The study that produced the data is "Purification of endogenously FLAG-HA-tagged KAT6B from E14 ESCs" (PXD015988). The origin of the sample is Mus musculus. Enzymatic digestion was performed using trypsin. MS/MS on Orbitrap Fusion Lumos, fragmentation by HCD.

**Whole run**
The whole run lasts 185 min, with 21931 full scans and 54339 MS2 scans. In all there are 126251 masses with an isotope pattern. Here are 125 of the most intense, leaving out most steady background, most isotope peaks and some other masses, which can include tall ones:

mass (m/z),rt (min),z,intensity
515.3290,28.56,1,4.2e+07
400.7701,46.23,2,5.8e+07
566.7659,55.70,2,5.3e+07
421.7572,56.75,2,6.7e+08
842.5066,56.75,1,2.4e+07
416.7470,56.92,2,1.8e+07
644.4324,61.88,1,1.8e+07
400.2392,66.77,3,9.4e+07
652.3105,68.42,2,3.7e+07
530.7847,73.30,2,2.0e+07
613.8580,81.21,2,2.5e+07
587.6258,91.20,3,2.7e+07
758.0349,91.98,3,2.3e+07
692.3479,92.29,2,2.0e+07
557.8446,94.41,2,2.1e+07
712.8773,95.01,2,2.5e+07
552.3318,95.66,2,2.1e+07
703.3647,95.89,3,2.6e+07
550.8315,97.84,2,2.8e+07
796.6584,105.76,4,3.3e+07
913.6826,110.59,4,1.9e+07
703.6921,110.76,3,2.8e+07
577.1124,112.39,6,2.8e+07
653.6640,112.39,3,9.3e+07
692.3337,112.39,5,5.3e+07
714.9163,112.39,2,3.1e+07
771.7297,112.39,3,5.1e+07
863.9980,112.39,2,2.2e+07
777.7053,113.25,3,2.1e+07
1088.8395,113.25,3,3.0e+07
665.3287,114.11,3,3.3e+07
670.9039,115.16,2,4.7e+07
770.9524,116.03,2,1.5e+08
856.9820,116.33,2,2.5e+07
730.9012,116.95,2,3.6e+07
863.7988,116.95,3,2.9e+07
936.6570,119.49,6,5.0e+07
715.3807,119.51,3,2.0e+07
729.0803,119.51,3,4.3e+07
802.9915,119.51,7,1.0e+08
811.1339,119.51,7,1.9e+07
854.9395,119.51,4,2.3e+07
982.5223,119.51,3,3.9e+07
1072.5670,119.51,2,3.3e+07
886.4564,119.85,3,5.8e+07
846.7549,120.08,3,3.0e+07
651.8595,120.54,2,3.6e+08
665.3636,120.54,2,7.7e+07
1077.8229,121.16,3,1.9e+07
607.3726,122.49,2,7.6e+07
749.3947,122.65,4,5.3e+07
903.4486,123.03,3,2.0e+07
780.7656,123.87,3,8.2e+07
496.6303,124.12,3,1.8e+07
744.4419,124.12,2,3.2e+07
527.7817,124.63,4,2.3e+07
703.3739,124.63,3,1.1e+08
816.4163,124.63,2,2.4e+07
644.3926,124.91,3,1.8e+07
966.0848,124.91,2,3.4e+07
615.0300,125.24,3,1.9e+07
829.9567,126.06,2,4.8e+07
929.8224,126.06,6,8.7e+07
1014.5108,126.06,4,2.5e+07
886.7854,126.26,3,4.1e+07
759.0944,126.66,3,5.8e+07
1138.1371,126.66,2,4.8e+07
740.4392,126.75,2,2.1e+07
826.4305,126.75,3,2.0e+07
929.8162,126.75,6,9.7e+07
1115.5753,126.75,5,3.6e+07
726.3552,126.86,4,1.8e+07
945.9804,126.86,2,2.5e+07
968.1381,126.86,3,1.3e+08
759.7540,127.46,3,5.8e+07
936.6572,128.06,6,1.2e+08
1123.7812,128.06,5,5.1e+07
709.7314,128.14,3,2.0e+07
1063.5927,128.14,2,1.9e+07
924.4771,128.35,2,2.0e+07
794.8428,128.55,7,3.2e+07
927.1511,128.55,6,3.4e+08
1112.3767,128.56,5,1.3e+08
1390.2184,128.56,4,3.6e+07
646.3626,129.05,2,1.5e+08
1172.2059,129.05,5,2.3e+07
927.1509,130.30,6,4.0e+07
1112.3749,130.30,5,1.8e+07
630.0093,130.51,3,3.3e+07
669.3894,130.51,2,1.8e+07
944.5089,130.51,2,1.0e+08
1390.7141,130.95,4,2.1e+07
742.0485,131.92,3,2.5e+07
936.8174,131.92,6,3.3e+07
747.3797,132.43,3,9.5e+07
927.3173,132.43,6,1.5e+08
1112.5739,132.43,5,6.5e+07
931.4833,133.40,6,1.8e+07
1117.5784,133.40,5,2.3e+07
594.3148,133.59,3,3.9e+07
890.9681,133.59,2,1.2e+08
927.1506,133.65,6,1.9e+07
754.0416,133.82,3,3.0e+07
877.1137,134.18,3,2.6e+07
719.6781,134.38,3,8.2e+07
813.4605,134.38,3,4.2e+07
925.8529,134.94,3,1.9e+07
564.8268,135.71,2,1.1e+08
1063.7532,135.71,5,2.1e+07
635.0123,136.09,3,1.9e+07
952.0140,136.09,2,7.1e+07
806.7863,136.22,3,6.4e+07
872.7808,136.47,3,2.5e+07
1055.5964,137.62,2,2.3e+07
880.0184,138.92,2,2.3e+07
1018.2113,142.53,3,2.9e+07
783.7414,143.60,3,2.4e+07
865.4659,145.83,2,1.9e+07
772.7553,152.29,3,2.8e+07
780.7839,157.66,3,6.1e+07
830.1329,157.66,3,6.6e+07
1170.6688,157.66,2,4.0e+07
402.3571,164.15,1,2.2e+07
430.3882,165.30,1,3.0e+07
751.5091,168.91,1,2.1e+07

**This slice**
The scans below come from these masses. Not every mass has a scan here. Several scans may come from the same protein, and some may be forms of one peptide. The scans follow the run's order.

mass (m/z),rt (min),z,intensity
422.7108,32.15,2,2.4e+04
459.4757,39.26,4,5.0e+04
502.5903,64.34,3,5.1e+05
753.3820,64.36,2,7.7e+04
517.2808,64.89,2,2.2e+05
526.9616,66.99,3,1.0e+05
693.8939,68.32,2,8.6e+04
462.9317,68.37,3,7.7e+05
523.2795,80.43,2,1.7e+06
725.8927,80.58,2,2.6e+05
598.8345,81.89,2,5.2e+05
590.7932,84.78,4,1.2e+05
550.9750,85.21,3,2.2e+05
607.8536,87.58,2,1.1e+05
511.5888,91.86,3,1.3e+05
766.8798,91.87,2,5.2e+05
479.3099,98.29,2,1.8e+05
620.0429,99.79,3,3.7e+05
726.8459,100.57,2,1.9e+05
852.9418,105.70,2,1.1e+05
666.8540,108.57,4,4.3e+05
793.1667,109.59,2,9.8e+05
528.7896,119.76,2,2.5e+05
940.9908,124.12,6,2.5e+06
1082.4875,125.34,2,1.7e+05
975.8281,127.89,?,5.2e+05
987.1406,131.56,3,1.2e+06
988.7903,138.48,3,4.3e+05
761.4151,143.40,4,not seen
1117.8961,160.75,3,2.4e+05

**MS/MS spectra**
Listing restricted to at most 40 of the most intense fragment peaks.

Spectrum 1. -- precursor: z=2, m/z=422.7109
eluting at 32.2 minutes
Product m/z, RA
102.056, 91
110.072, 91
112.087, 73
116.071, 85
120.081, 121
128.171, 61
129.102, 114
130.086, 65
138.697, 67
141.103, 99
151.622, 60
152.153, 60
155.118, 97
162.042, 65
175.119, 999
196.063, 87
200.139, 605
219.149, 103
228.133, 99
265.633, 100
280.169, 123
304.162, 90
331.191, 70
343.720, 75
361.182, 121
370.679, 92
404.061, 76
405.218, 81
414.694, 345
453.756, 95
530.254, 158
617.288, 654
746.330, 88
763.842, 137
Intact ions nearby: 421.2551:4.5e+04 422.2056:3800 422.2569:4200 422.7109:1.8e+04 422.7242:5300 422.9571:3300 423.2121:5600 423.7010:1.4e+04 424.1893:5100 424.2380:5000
Fragment annotation:
- 102.056: imm(E)
- 112.087: imm(R-NH3)
- 175.119: y1
- 200.139: a2
- 228.133: b2
- 265.633: y4 2+
- 304.162: y2
- 530.254: y4
- 617.288: y5
Interpretation: NISPEER (prob. 85%)
Source protein: Gem (Nuclear organelle) associated protein 4 (Gemin4, Q6P6L6)

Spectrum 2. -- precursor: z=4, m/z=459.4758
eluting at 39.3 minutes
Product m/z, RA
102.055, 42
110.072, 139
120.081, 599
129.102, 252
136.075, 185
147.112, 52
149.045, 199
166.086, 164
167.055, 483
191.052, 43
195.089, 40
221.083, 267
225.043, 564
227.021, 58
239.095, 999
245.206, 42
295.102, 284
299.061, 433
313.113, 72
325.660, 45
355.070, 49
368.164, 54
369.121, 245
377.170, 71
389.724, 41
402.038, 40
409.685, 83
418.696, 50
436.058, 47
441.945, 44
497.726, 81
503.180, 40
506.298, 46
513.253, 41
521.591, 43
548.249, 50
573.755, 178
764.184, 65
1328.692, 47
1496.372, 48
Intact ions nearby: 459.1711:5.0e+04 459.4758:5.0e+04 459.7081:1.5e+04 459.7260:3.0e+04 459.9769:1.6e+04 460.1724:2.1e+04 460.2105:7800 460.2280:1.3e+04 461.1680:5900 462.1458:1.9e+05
Fragment annotation:
- 102.055: imm(E)
- 110.072: imm(H)
- 120.081: imm(F)
- 136.075: imm(Y)
- 325.660: y5 2+
- 409.685: y7-H2O 2+
- 418.696: y7 2+
- 497.726: y9 2+
- 506.298: b4
- 513.253: y4
- 548.249: y10 2+
Interpretation: KYTLFSTSAEGHNHSR (prob. 90%)
Source protein: Gem-associated protein 5 (Gemin5, Q8BX17)

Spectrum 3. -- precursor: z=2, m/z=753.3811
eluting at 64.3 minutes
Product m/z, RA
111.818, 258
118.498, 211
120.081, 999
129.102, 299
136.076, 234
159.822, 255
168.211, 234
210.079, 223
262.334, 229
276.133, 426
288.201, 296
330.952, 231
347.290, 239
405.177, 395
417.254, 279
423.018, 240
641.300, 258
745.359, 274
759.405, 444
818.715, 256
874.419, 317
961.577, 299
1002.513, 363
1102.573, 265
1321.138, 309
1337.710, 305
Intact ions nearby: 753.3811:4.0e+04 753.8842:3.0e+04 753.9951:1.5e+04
Fragment annotation:
- 120.081: imm(F)
- 276.133: b2
- 288.201: y2
- 405.177: b3
- 417.254: y3
- 759.405: y6
- 874.419: y7
- 1002.513: y8
Interpretation: FQEVKDVQDELR (prob. 99%)
Source protein: Structural maintenance of chromosomes protein 2 (Smc2, Q8CG48)

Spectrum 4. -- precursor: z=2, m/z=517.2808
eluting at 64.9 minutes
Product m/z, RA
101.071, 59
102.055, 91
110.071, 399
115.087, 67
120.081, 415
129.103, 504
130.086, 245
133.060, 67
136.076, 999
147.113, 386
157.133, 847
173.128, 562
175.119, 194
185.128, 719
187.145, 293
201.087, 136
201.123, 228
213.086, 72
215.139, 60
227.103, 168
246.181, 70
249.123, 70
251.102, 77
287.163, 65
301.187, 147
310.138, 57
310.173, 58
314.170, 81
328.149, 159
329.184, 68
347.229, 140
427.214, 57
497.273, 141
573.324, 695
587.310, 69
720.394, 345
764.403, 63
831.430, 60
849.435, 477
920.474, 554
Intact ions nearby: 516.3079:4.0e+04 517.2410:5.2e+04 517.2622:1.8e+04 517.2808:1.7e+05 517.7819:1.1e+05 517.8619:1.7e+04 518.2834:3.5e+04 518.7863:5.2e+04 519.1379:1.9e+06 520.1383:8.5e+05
Fragment annotation:
- 102.055: imm(E)
- 120.081: imm(F)
- 129.103: y1-H2O
- 130.086: y1-NH3
- 147.113: y1
- 157.133: a2
- 173.128: int TV-CO
- 185.128: b2
- 201.087: int AE
- 201.123: int TV
- 227.103: int PE
- 246.181: y2
- 287.163: y5 2+
- 310.138: int PET-H2O
- 314.170: b3
- 328.149: int PET
- 347.229: y3
- 573.324: y5
- 720.394: y6
- 831.430: y7-H2O
- 849.435: y7
- 920.474: y8
Interpretation: IAEFPETVK (prob. 99%)
Source protein: a variant or close relative of Gem-associated protein 5 (Gemin5, Q8BX17)

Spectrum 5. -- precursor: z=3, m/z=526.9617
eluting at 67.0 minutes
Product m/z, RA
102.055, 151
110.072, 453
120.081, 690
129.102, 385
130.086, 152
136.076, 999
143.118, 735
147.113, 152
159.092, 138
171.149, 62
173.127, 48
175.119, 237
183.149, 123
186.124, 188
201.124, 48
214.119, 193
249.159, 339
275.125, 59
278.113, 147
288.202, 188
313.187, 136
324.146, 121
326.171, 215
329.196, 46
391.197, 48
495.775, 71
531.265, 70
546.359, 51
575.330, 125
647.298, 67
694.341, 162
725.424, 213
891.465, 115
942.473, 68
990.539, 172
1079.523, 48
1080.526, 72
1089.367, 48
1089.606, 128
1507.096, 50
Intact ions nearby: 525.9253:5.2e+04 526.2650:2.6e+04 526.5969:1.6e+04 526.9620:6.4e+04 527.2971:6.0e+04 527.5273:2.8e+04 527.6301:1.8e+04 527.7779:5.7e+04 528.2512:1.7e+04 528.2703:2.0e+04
Fragment annotation:
- 102.055: imm(E)
- 129.102: y1-H2O
- 130.086: y1-NH3
- 136.076: imm(Y)
- 147.113: y1
- 249.159: a2
- 313.187: int NVV
- 329.196: y6-H2O 2+
- 391.197: b3
- 495.775: y9 2+
- 546.359: y5
- 891.465: y8
- 990.539: y9
- 1089.606: y10
Interpretation: LYNVVVDTEVTAKK (prob. 90%)
Source protein: Structural maintenance of chromosomes protein 2 (Smc2, Q8CG48)

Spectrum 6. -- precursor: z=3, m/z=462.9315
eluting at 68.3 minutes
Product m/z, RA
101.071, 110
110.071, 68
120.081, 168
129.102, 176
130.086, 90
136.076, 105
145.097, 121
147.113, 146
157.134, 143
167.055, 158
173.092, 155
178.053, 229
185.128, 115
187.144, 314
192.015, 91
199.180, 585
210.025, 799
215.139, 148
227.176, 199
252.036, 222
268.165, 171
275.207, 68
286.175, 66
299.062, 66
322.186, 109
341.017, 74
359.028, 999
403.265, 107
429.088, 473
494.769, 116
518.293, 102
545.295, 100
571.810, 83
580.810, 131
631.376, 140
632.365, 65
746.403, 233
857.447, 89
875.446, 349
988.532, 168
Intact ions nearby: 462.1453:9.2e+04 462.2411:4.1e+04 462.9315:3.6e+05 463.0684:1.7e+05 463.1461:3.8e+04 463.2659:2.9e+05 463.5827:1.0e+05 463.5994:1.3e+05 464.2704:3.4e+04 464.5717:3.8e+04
Fragment annotation:
- 101.071: imm(Q)
- 129.102: y1-H2O
- 130.086: y1-NH3
- 147.113: y1
- 199.180: a2
- 227.176: b2
- 268.165: int LAT-H2O
- 275.207: y2
- 286.175: int LAT
- 403.265: y3
- 494.769: y8 2+
- 518.293: y4
- 545.295: y9 2+
- 571.810: y10-H2O 2+
- 580.810: y10 2+
- 631.376: y5
- 746.403: y6
- 875.446: y7
- 988.532: y8
Interpretation: ILATIEDLDQKK (prob. 99%)
Source protein: Structural maintenance of chromosomes protein 2 (Smc2, Q8CG48)

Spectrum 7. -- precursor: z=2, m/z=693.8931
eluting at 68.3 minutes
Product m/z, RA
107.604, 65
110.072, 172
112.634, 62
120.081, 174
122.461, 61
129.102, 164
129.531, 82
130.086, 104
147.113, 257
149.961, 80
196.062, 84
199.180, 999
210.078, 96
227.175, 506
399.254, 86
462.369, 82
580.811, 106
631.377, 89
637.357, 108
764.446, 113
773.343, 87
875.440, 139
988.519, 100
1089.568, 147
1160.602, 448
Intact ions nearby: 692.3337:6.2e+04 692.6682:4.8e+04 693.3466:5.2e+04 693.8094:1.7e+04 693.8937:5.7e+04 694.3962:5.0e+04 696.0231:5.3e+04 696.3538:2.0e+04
Same neutral mass as scan 6, at another charge and at about the same time. The peaks in common include scan 6's b2, y1, y5, y7, y8 and y10 2+.
Fragment annotation:
- 129.102: y1-H2O
- 130.086: y1-NH3
- 147.113: y1
- 199.180: a2
- 227.175: b2
- 399.254: b4
- 580.811: y10 2+
- 631.377: y5
- 637.357: y11 2+
- 875.440: y7
- 988.519: y8
- 1089.568: y9
- 1160.602: y10
Interpretation: ILATIEDLDQKK (prob. 99%)
Source protein: Structural maintenance of chromosomes protein 2 (Smc2, Q8CG48)

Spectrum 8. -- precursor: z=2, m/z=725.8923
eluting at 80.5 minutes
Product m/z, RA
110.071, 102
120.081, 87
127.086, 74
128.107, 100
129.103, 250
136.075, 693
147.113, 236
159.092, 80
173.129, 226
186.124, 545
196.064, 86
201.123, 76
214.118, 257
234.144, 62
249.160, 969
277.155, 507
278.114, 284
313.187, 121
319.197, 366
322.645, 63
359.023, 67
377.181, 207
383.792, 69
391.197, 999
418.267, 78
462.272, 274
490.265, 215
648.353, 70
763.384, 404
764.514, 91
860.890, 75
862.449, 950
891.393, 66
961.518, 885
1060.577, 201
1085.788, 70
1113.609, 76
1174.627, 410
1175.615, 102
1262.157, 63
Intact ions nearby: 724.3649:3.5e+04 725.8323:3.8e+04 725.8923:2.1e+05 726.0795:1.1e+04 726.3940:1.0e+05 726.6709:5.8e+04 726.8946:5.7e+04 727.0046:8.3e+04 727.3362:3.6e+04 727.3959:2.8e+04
Compared with scan 5, this peptide measures about 128.09 Da lighter. Shared peaks include that scan's b3 and y1. Moved by the same mass: scan 5's y5 to 418.267 (y4 here), y8 to 763.384 (y7 here), y9 to 862.449 (y8 here), y10 to 961.518 (y9 here).
Fragment annotation:
- 129.103: y1-H2O
- 136.075: imm(Y)
- 147.113: y1
- 186.124: int NV-CO
- 201.123: y2-NH3
- 214.118: int NV
- 249.160: a2
- 277.155: b2
- 278.114: int YN
- 313.187: int NVV
- 319.197: y3
- 377.181: int YNV
- 391.197: b3
- 418.267: y4
- 462.272: a4
- 490.265: b4
- 648.353: y6
- 763.384: y7
- 862.449: y8
- 961.518: y9
- 1060.577: y10
- 1174.627: y11
Interpretation: LYNVVVDTEVTAK (prob. 99%)
Source protein: Structural maintenance of chromosomes protein 2 (Smc2, Q8CG48)

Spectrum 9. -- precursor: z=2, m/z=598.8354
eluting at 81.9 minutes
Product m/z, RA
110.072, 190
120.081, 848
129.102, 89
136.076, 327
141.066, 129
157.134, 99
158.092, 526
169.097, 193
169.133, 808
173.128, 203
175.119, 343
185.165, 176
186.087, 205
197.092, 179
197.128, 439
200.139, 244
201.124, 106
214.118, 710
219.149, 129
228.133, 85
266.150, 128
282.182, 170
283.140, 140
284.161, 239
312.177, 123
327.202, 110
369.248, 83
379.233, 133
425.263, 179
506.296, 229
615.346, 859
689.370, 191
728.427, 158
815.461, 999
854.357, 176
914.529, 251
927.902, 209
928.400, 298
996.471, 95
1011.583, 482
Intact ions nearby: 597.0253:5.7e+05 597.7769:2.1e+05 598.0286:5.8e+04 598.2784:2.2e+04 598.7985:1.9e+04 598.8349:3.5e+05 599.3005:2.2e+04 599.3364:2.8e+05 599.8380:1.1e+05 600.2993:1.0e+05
Fragment annotation:
- 158.092: a2
- 175.119: y1
- 186.087: b2
- 266.150: int PVS-H2O
- 283.140: b3
- 284.161: int PVS
- 506.296: y9 2+
- 615.346: y5
- 728.427: y6
- 815.461: y7
- 914.529: y8
- 1011.583: y9
Interpretation: NAPVSLPELTR (prob. 99%)
Source protein: Gem-associated protein 5 (Gemin5, Q8BX17)

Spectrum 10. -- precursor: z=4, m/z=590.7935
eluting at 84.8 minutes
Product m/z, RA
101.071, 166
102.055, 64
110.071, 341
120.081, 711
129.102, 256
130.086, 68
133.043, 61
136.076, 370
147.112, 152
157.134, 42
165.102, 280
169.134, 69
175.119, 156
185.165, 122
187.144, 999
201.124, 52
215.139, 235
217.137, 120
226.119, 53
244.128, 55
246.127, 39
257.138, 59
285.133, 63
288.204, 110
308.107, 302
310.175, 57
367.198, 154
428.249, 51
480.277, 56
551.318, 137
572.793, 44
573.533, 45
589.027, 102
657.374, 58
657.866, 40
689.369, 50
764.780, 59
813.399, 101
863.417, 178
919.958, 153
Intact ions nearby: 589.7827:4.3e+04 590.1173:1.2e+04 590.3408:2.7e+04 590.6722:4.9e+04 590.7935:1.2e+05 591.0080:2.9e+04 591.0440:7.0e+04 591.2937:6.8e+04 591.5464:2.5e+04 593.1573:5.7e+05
Fragment annotation:
- 102.055: imm(E)
- 110.071: imm(H)
- 120.081: imm(F)
- 129.102: y1-H2O
- 130.086: y1-NH3
- 133.043: imm(C(cam))
- 136.076: imm(Y)
- 147.112: y1
- 187.144: a2
- 215.139: b2
- 308.107: int FC[Carbamidomethyl]
- 310.175: y2
- 367.198: y3
- 480.277: y4
- 551.318: y5
- 689.369: y12 2+
- 863.417: y15 2+
- 919.958: y16 2+
Interpretation: TIFC[Carbamidomethyl]LTC[Carbamidomethyl]SPHHENLVAIGYK (prob. 90%)
Source protein: Gem-associated protein 5 (Gemin5, Q8BX17)

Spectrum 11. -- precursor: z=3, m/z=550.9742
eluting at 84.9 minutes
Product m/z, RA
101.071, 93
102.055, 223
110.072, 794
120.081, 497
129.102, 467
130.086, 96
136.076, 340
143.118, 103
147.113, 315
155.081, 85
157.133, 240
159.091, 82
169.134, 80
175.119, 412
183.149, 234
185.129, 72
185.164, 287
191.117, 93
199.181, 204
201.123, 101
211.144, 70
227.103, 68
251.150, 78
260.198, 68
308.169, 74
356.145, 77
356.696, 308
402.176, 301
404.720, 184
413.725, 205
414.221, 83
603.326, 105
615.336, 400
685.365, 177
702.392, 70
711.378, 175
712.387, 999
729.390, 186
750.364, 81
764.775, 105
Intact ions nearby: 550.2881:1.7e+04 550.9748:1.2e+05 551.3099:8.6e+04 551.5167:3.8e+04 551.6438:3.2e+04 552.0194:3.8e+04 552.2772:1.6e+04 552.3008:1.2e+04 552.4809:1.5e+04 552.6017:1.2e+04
Fragment annotation:
- 102.055: imm(E)
- 110.072: imm(H)
- 129.102: y1-H2O
- 130.086: y1-NH3
- 136.076: imm(Y)
- 147.113: y1
- 183.149: int PL-CO
- 211.144: int PL
- 227.103: int PE
- 251.150: int HI
- 260.198: y2
- 308.169: y5 2+
- 356.145: int PEE
- 356.696: y6 2+
- 402.176: b3
- 404.720: b7-H2O 2+
- 413.725: b7 2+
- 615.336: y5
- 711.378: b6-H2O
- 712.387: y6
- 729.390: b6
Interpretation: TYHILTPLPPEELK (prob. 99%)
Source protein: Polynucleotide 5'-hydroxyl-kinase NOL9 (Nol9, Q3TZX8)

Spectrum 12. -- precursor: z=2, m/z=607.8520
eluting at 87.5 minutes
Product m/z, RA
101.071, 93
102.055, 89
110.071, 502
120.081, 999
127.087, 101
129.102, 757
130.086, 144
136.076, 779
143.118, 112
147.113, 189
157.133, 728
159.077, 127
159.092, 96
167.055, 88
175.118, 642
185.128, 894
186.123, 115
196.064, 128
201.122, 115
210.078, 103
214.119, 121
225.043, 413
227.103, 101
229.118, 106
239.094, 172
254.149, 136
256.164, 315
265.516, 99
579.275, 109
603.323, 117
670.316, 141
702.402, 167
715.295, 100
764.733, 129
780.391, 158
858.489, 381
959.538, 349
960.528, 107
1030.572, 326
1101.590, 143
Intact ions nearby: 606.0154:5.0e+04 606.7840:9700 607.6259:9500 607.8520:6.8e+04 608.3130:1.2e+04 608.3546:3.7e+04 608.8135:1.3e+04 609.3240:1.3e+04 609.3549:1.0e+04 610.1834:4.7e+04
Fragment annotation:
- 129.102: y1-H2O
- 130.086: y1-NH3
- 147.113: y1
- 157.133: a2
- 185.128: b2
- 256.164: b3
- 603.323: y5
- 702.402: y6
- 858.489: y8
- 959.538: y9
- 1030.572: y10
Interpretation: IAATGVVLDLDK (prob. 99%)
Source protein: MKIAA0187 protein (Bms1, Q6ZQH0)

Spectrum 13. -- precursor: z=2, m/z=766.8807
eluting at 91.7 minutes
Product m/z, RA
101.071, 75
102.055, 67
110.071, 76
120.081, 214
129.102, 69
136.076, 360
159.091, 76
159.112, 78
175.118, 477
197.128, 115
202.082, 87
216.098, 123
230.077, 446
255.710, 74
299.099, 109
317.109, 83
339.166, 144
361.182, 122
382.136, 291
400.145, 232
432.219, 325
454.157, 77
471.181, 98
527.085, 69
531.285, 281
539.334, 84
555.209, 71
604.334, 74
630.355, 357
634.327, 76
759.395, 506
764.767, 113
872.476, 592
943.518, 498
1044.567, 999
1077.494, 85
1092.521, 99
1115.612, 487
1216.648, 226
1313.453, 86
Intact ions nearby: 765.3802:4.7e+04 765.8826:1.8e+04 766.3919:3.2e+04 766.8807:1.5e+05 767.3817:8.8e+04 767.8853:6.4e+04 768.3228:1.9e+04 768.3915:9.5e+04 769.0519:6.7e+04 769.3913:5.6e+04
Fragment annotation:
- 102.055: imm(E)
- 175.118: y1
- 202.082: a2
- 230.077: b2
- 299.099: b3-H2O
- 317.109: b3
- 361.182: y3
- 400.145: b4-H2O
- 432.219: y4
- 471.181: b5-H2O
- 531.285: y5
- 630.355: y6
- 759.395: y7
- 872.476: y8
- 943.518: y9
- 1044.567: y10
- 1115.612: y11
- 1216.648: y12
Interpretation: DNSTATALEVVAGER (prob. 99%)
Source protein: Structural maintenance of chromosomes protein 2 (Smc2, Q8CG48)

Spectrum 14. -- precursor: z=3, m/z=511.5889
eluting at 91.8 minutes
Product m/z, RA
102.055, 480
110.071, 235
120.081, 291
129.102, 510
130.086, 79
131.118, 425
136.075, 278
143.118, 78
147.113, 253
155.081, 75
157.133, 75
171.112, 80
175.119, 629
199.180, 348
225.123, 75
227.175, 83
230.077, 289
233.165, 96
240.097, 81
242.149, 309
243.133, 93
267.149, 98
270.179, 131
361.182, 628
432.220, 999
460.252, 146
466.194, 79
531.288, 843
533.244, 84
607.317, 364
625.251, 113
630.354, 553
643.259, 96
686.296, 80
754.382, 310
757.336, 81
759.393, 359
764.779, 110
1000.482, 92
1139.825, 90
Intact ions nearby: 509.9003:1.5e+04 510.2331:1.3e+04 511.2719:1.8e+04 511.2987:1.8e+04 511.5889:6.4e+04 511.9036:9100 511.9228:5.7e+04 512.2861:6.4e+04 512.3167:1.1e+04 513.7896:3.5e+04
The same neutral mass as scan 13, in a different charge state and at about the same time. Recurring here: that scan's b2, y1, y3, y4, y5, y6 and y7.
Fragment annotation:
- 102.055: imm(E)
- 143.118: int VA-CO
- 171.112: int VA
- 175.119: y1
- 225.123: int LE-H2O
- 230.077: b2
- 243.133: int LE
- 361.182: y3
- 432.220: y4
- 531.288: y5
- 630.354: y6
- 757.336: b8-NH3
- 759.393: y7
Interpretation: DNSTATALEVVAGER (prob. 99%)
Source protein: Structural maintenance of chromosomes protein 2 (Smc2, Q8CG48)
Likely co-fragmented peptide: GVLFFSTPR, charge 2, m/z 512.28; its peaks: b3 270.179, y4 460.252, y5 607.317, y6 754.382

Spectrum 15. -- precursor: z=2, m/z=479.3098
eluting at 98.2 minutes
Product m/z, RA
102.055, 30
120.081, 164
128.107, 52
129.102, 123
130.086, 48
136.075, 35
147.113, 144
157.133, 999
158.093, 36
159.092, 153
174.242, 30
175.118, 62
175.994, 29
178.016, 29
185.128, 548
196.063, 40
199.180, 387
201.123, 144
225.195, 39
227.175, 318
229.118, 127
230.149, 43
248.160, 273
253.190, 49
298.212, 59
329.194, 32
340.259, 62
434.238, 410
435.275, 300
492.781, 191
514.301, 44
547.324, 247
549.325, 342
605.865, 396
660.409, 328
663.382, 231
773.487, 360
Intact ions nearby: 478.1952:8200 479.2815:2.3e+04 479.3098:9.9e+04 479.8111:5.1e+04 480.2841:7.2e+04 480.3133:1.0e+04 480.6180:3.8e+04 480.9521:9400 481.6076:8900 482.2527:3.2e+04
Fragment annotation:
- 129.102: y1-H2O
- 130.086: y1-NH3
- 147.113: y1
- 157.133: a2
- 159.092: imm(W)
- 185.128: b2
- 199.180: int LI-CO
- 227.175: int LI
- 230.149: y2-H2O
- 248.160: y2
- 298.212: b3
- 340.259: int LII
- 434.238: y3
- 435.275: y7-NH3 2+
- 514.301: int IIWT
- 547.324: y4
- 660.409: y5
- 773.487: y6
Interpretation: ALIIIWTK (prob. 99%)
Source protein: Gem (Nuclear organelle) associated protein 4 (Gemin4, Q6P6L6)

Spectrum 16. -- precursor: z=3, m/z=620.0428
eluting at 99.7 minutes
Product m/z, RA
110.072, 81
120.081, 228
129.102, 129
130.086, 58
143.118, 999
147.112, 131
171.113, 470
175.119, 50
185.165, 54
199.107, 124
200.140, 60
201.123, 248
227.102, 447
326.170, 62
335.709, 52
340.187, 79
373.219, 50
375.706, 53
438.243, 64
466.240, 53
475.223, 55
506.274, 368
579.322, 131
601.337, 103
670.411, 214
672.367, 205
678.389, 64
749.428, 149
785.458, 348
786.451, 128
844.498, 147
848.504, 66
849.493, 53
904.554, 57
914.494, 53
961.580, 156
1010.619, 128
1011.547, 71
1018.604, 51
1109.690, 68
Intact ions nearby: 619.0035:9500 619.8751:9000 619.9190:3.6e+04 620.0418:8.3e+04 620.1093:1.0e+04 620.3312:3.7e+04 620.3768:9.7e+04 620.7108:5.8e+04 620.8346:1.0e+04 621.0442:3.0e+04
Fragment annotation:
- 110.072: imm(H)
- 129.102: y1-H2O
- 130.086: y1-NH3
- 143.118: a2
- 147.112: y1
- 171.113: b2
- 199.107: int PE-CO
- 227.102: int PE
- 326.170: int PEV
- 335.709: y6 2+
- 670.411: y6
- 749.428: b8
- 844.498: y16 2+
- 848.504: b9
- 961.580: b10
- 1010.619: y9
- 1109.690: y10
Interpretation: AVASVAHLVILNPEVVVK (prob. 90%)
Source protein: Gem (Nuclear organelle) associated protein 4 (Gemin4, Q6P6L6)

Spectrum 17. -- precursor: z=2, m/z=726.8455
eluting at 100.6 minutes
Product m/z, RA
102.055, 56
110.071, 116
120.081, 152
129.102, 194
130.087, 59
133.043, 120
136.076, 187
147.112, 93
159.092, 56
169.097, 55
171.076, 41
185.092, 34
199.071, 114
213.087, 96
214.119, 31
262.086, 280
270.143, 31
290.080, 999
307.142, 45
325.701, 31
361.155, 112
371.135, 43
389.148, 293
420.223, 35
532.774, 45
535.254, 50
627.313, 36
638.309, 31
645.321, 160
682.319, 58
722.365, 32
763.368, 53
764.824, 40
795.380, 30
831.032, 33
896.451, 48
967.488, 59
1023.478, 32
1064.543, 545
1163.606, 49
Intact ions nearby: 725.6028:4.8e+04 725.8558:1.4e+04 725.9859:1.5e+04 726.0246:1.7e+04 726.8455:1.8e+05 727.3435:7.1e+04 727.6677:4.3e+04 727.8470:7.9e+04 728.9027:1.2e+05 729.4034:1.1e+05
Fragment annotation:
- 102.055: imm(E)
- 120.081: imm(F)
- 129.102: y1-H2O
- 130.087: y1-NH3
- 133.043: a1
- 147.112: y1
- 169.097: int PA
- 262.086: a2
- 270.143: int PAT
- 290.080: b2
- 307.142: y2
- 361.155: a3
- 371.135: b3-H2O
- 389.148: b3
- 420.223: y3
- 532.774: y9 2+
- 535.254: y4
- 638.309: y11-NH3 2+
- 645.321: int PATLFD
- 682.319: y5
- 896.451: y7
- 967.488: y8
- 1064.543: y9
- 1163.606: y10
Interpretation: C[Carbamidomethyl]EVPATLFDIC[Carbamidomethyl]K (prob. 99%)
Source protein: Gem (Nuclear organelle) associated protein 4 (Gemin4, Q6P6L6)

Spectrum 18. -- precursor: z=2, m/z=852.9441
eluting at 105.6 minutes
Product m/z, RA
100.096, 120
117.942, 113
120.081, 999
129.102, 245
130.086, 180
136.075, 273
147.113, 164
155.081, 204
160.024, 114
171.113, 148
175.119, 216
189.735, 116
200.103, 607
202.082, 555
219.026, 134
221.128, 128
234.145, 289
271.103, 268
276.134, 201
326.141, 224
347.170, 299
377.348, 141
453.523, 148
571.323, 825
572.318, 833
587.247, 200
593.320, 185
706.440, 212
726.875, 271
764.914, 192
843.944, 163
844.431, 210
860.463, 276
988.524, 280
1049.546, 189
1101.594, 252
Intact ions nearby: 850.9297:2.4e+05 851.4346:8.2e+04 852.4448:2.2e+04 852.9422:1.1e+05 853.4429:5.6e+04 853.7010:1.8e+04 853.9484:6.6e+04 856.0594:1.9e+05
Fragment annotation:
- 120.081: imm(F)
- 129.102: y1-H2O
- 130.086: y1-NH3
- 147.113: y1
- 200.103: b2
- 234.145: y2
- 347.170: b3
- 587.247: b5-NH3
- 843.944: precursor-H2O 2+
- 844.431: precursor-NH3 2+
- 860.463: y8
- 988.524: y9
- 1101.594: y10
Interpretation: QAFQELQGDLVELSK (prob. 99%)
Source protein: Pumilio homolog 3 (Pum3, Q8BKS9)

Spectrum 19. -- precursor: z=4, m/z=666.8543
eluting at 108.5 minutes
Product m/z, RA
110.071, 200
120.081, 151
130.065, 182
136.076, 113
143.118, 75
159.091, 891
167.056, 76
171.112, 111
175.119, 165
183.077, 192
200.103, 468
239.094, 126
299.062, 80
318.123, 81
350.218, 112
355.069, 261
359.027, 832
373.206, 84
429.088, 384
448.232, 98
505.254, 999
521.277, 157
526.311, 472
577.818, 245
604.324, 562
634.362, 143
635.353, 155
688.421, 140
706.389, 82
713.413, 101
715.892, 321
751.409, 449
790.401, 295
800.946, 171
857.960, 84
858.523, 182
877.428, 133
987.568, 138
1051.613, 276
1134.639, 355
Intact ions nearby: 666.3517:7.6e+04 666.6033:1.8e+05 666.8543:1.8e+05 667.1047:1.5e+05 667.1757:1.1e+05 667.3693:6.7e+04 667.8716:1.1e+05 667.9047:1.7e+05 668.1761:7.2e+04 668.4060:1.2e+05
Fragment annotation:
- 110.071: imm(H)
- 136.076: imm(Y)
- 143.118: int VA-CO
- 159.091: imm(W)
- 171.112: int VA
- 175.119: y1
- 318.123: y2-NH3
- 350.218: b3
- 448.232: y3
- 505.254: y4
- 521.277: b10 2+
- 577.818: b11 2+
- 604.324: y5
- 634.362: b12 2+
- 635.353: b6
- 706.389: b7
- 715.892: b13 2+
- 751.409: b14 2+
- 790.401: y6
- 800.946: b15 2+
- 857.960: b16 2+
- 877.428: y7
Interpretation: VLHADVAPTHILYAVNASWVGLC[Carbamidomethyl]R picked at isotope +2 (prob. 99%)
Source protein: Polynucleotide 5'-hydroxyl-kinase NOL9 (Nol9, Q3TZX8)

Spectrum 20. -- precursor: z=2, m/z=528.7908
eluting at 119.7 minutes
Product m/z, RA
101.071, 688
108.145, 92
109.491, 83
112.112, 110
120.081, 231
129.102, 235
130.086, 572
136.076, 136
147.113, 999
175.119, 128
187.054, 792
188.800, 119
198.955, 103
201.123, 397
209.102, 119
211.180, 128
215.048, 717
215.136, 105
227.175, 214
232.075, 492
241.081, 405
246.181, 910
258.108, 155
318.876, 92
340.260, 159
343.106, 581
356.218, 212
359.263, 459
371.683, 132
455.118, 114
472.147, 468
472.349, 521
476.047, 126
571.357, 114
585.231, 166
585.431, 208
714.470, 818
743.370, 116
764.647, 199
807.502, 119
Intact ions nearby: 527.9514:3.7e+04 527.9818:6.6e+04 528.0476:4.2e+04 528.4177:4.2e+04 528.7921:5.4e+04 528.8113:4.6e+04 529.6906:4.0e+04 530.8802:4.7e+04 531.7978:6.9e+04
Fragment annotation:
- 101.071: imm(Q)
- 129.102: y1-H2O
- 130.086: y1-NH3
- 147.113: y1
- 187.054: a2
- 215.048: b2
- 227.175: int LL
- 246.181: y2
- 258.108: int QE
- 340.260: int LLL
- 343.106: b3
- 356.218: int ELL
- 359.263: y3
- 455.118: b4-NH3
- 472.147: b4
- 472.349: y4
- 585.231: b5
- 585.431: y5
- 714.470: y6
Interpretation: C[Pyro-carbamidomethyl]AQELLLVK (prob. 75%)
Source protein: a variant or close relative of Gem-associated protein 5 (Gemin5, Q8BX17), if the peptide is right

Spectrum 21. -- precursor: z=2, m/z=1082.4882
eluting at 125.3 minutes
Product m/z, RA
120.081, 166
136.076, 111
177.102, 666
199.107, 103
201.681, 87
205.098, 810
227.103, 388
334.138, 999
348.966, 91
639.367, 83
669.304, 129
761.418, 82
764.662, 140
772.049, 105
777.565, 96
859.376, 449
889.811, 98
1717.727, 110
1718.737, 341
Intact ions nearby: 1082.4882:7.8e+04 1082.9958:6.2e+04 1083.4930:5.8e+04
Fragment annotation:
- 120.081: imm(F)
- 136.076: imm(Y)
- 177.102: a2
- 199.107: int PE-CO
- 205.098: b2
- 227.103: int PE
- 334.138: b3
- 669.304: y5
- 859.376: y14 2+
- 1717.727: y14
Interpretation: GFEIPEFGDNLEFTYEEK (prob. 60%)
Source protein: Polynucleotide 5'-hydroxyl-kinase NOL9 (Nol9, Q3TZX8), if the peptide is right

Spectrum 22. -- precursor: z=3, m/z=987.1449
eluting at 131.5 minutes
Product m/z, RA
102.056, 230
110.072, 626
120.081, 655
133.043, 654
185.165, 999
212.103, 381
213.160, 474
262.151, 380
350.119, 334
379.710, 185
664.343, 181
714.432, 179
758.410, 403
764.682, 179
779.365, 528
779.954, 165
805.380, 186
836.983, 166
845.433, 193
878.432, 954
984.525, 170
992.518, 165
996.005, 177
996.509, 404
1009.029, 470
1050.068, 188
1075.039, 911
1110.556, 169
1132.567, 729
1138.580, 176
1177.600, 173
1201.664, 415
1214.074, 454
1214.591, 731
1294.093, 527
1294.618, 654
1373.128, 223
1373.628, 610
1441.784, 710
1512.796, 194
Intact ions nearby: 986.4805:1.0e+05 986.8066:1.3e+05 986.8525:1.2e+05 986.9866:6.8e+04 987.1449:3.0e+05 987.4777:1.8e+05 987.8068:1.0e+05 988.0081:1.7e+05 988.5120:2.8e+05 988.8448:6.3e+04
Fragment annotation:
- 102.056: imm(E)
- 120.081: imm(F)
- 133.043: imm(C(cam))
- 185.165: a2
- 213.160: b2
- 996.005: y16 2+
- 996.509: y16 2+ isotope
- 1075.039: y18 2+
- 1132.567: y19 2+
- 1214.074: y20 2+
- 1294.093: y21 2+
- 1373.128: y23 2+
- 1373.628: y23 2+ isotope
Interpretation: LVSAC[Carbamidomethyl]YDGTAQVWDALREEPLFNFR picked at isotope +2 (prob. 90%)
Source protein: Gem-associated protein 5 (Gemin5, Q8BX17)

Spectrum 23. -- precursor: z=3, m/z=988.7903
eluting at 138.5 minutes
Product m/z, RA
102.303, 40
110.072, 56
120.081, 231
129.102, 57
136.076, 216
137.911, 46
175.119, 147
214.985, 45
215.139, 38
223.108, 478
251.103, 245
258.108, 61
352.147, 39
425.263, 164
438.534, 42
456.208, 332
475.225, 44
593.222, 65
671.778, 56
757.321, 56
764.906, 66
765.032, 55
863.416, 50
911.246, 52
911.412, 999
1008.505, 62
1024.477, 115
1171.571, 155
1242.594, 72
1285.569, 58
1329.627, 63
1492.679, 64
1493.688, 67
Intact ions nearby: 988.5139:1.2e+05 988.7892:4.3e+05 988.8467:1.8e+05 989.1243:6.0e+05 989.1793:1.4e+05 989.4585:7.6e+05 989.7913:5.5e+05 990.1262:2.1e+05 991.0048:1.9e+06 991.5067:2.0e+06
Fragment annotation:
- 110.072: imm(H)
- 120.081: imm(F)
- 136.076: imm(Y)
- 175.119: y1
- 215.139: int TL
- 223.108: a2
- 251.103: b2
- 258.108: int QE
- 352.147: b3
- 425.263: y3
- 456.208: y8 2+
- 593.222: b6-NH3
- 757.321: b7
- 911.412: y8
- 1171.571: y10
- 1242.594: y11
- 1329.627: y12
- 1492.679: y13
- 1493.688: y13 isotope
Interpretation: SYTSGNFTLMQEIYSAFLPGGC[Carbamidomethyl]DHLR (prob. 90%)
Source protein: Gem-associated protein 5 (Gemin5, Q8BX17)

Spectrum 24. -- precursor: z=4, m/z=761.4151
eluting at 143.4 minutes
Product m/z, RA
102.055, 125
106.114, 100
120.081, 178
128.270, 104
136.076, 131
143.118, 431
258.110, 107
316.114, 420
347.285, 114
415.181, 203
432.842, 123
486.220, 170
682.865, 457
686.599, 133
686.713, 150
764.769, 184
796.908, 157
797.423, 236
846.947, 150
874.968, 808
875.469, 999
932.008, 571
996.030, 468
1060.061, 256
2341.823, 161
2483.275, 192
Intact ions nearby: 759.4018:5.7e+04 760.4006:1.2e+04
Fragment annotation:
- 102.055: imm(E)
- 136.076: imm(Y)
- 143.118: a2
- 258.110: int QE
- 316.114: int DEA
- 415.181: b4
- 486.220: b5
- 682.865: y11 2+
- 874.968: y15 2+
- 875.469: y15 2+ isotope
- 996.030: y17 2+
- 1060.061: y18 2+
Interpretation: AVDEAVILLQEIGVLDQREYLTTLGQR (prob. 90%)
Source protein: ATP-dependent RNA helicase DHX30 (Dhx30, Q99PU8)

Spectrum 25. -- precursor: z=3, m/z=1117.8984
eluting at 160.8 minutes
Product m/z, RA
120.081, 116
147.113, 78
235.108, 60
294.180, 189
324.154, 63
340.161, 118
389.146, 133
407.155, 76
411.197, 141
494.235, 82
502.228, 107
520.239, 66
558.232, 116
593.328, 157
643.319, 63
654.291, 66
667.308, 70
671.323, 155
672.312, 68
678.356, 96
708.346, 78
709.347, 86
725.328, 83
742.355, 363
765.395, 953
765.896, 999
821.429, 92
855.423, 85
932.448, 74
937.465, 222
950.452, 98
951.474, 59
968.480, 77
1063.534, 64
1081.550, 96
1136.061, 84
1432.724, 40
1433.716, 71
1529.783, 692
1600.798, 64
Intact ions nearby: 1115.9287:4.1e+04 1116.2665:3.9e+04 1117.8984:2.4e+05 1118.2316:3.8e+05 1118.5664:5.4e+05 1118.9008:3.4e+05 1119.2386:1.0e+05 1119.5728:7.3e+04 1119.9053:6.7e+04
Fragment annotation:
- 120.081: imm(F)
- 147.113: y1
- 235.108: a2
- 294.180: y2
- 324.154: int PPE
- 340.161: int PGAN
- 389.146: b4-H2O
- 407.155: b4
- 411.197: int PGANA
- 502.228: b5-H2O
- 520.239: b5
- 558.232: int PGANAM[Oxidation]
- 593.328: y5
- 667.308: b6
- 708.346: y6
- 765.395: y14 2+
- 765.896: y14 2+ isotope
- 821.429: y7
- 950.452: b9-H2O
- 968.480: b9
- 1063.534: b10-H2O
- 1081.550: b10
- 1136.061: y22 2+
- 1432.724: y13
- 1529.783: y14
- 1600.798: y15
Interpretation: DFGSIFSTLLPGANAM[Oxidation]LAPPEGQTVLDGLEFK (prob. 90%)
Source protein: Structural maintenance of chromosomes protein 2 (Smc2, Q8CG48)

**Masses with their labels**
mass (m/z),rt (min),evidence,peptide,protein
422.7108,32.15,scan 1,NISPEER,Gemin4
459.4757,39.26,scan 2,KYTLFSTSAEGHNHSR,Gemin5
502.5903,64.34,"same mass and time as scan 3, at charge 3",FQEVKDVQDELR,Smc2
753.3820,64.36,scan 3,FQEVKDVQDELR,Smc2
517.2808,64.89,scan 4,IAEFPETVK,a variant or close relative of Gemin5
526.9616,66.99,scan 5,LYNVVVDTEVTAKK,Smc2
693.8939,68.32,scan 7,ILATIEDLDQKK,Smc2
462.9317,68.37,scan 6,ILATIEDLDQKK,Smc2
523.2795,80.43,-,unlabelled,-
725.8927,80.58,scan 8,LYNVVVDTEVTAK,Smc2
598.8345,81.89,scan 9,NAPVSLPELTR,Gemin5
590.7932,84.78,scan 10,TIFC[Carbamidomethyl]LTC[Carbamidomethyl]SPHHENLVAIGYK,Gemin5
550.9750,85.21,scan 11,TYHILTPLPPEELK,Nol9
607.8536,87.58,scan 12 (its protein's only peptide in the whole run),IAATGVVLDLDK,Bms1 (rests on one peptide)
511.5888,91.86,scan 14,DNSTATALEVVAGER,Smc2
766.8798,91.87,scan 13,DNSTATALEVVAGER,Smc2
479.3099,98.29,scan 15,ALIIIWTK,Gemin4
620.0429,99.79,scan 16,AVASVAHLVILNPEVVVK,Gemin4
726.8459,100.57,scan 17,C[Carbamidomethyl]EVPATLFDIC[Carbamidomethyl]K,Gemin4
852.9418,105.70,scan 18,QAFQELQGDLVELSK,Pum3
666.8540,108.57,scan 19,VLHADVAPTHILYAVNASWVGLC[Carbamidomethyl]R picked at isotope +2,Nol9
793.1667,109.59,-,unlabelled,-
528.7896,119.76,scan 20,C[Pyro-carbamidomethyl]AQELLLVK (uncertain),"a variant or close relative of Gemin5, if the peptide is right"
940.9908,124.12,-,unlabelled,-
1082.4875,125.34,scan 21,GFEIPEFGDNLEFTYEEK (uncertain),"Nol9, if the peptide is right"
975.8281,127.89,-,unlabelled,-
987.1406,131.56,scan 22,LVSAC[Carbamidomethyl]YDGTAQVWDALREEPLFNFR picked at isotope +2,Gemin5
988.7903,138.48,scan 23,SYTSGNFTLMQEIYSAFLPGGC[Carbamidomethyl]DHLR,Gemin5
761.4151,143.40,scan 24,AVDEAVILLQEIGVLDQREYLTTLGQR,Dhx30
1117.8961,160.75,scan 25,DFGSIFSTLLPGANAM[Oxidation]LAPPEGQTVLDGLEFK,Smc2

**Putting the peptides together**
- Scans 1, 15, 16 and 17: 4 peptides of Gem (Nuclear organelle) associated protein 4 (Gemin4, Q6P6L6). These scans cover residues 69-76, 545-562, 784-795 and 1041-1047 of its 1058 residues.
- Scans 2, 4, 9, 10, 22 and 23: 6 peptides of Gem-associated protein 5 (Gemin5, Q8BX17) or of its close relatives. Scan 20 may belong here too.
- Scans 3, 5, 6, 7, 8, 13, 14 and 25: 6 peptides of Structural maintenance of chromosomes protein 2 (Smc2, Q8CG48). These scans cover residues 534-562, 678-689, 1015-1026 and 1040-1071 of its 1191 residues.
- Scans 11 and 19: 2 peptides of Polynucleotide 5'-hydroxyl-kinase NOL9 (Nol9, Q3TZX8). These scans cover residues 576-599 and 637-650 of its 714 residues. Scan 21 may belong here too.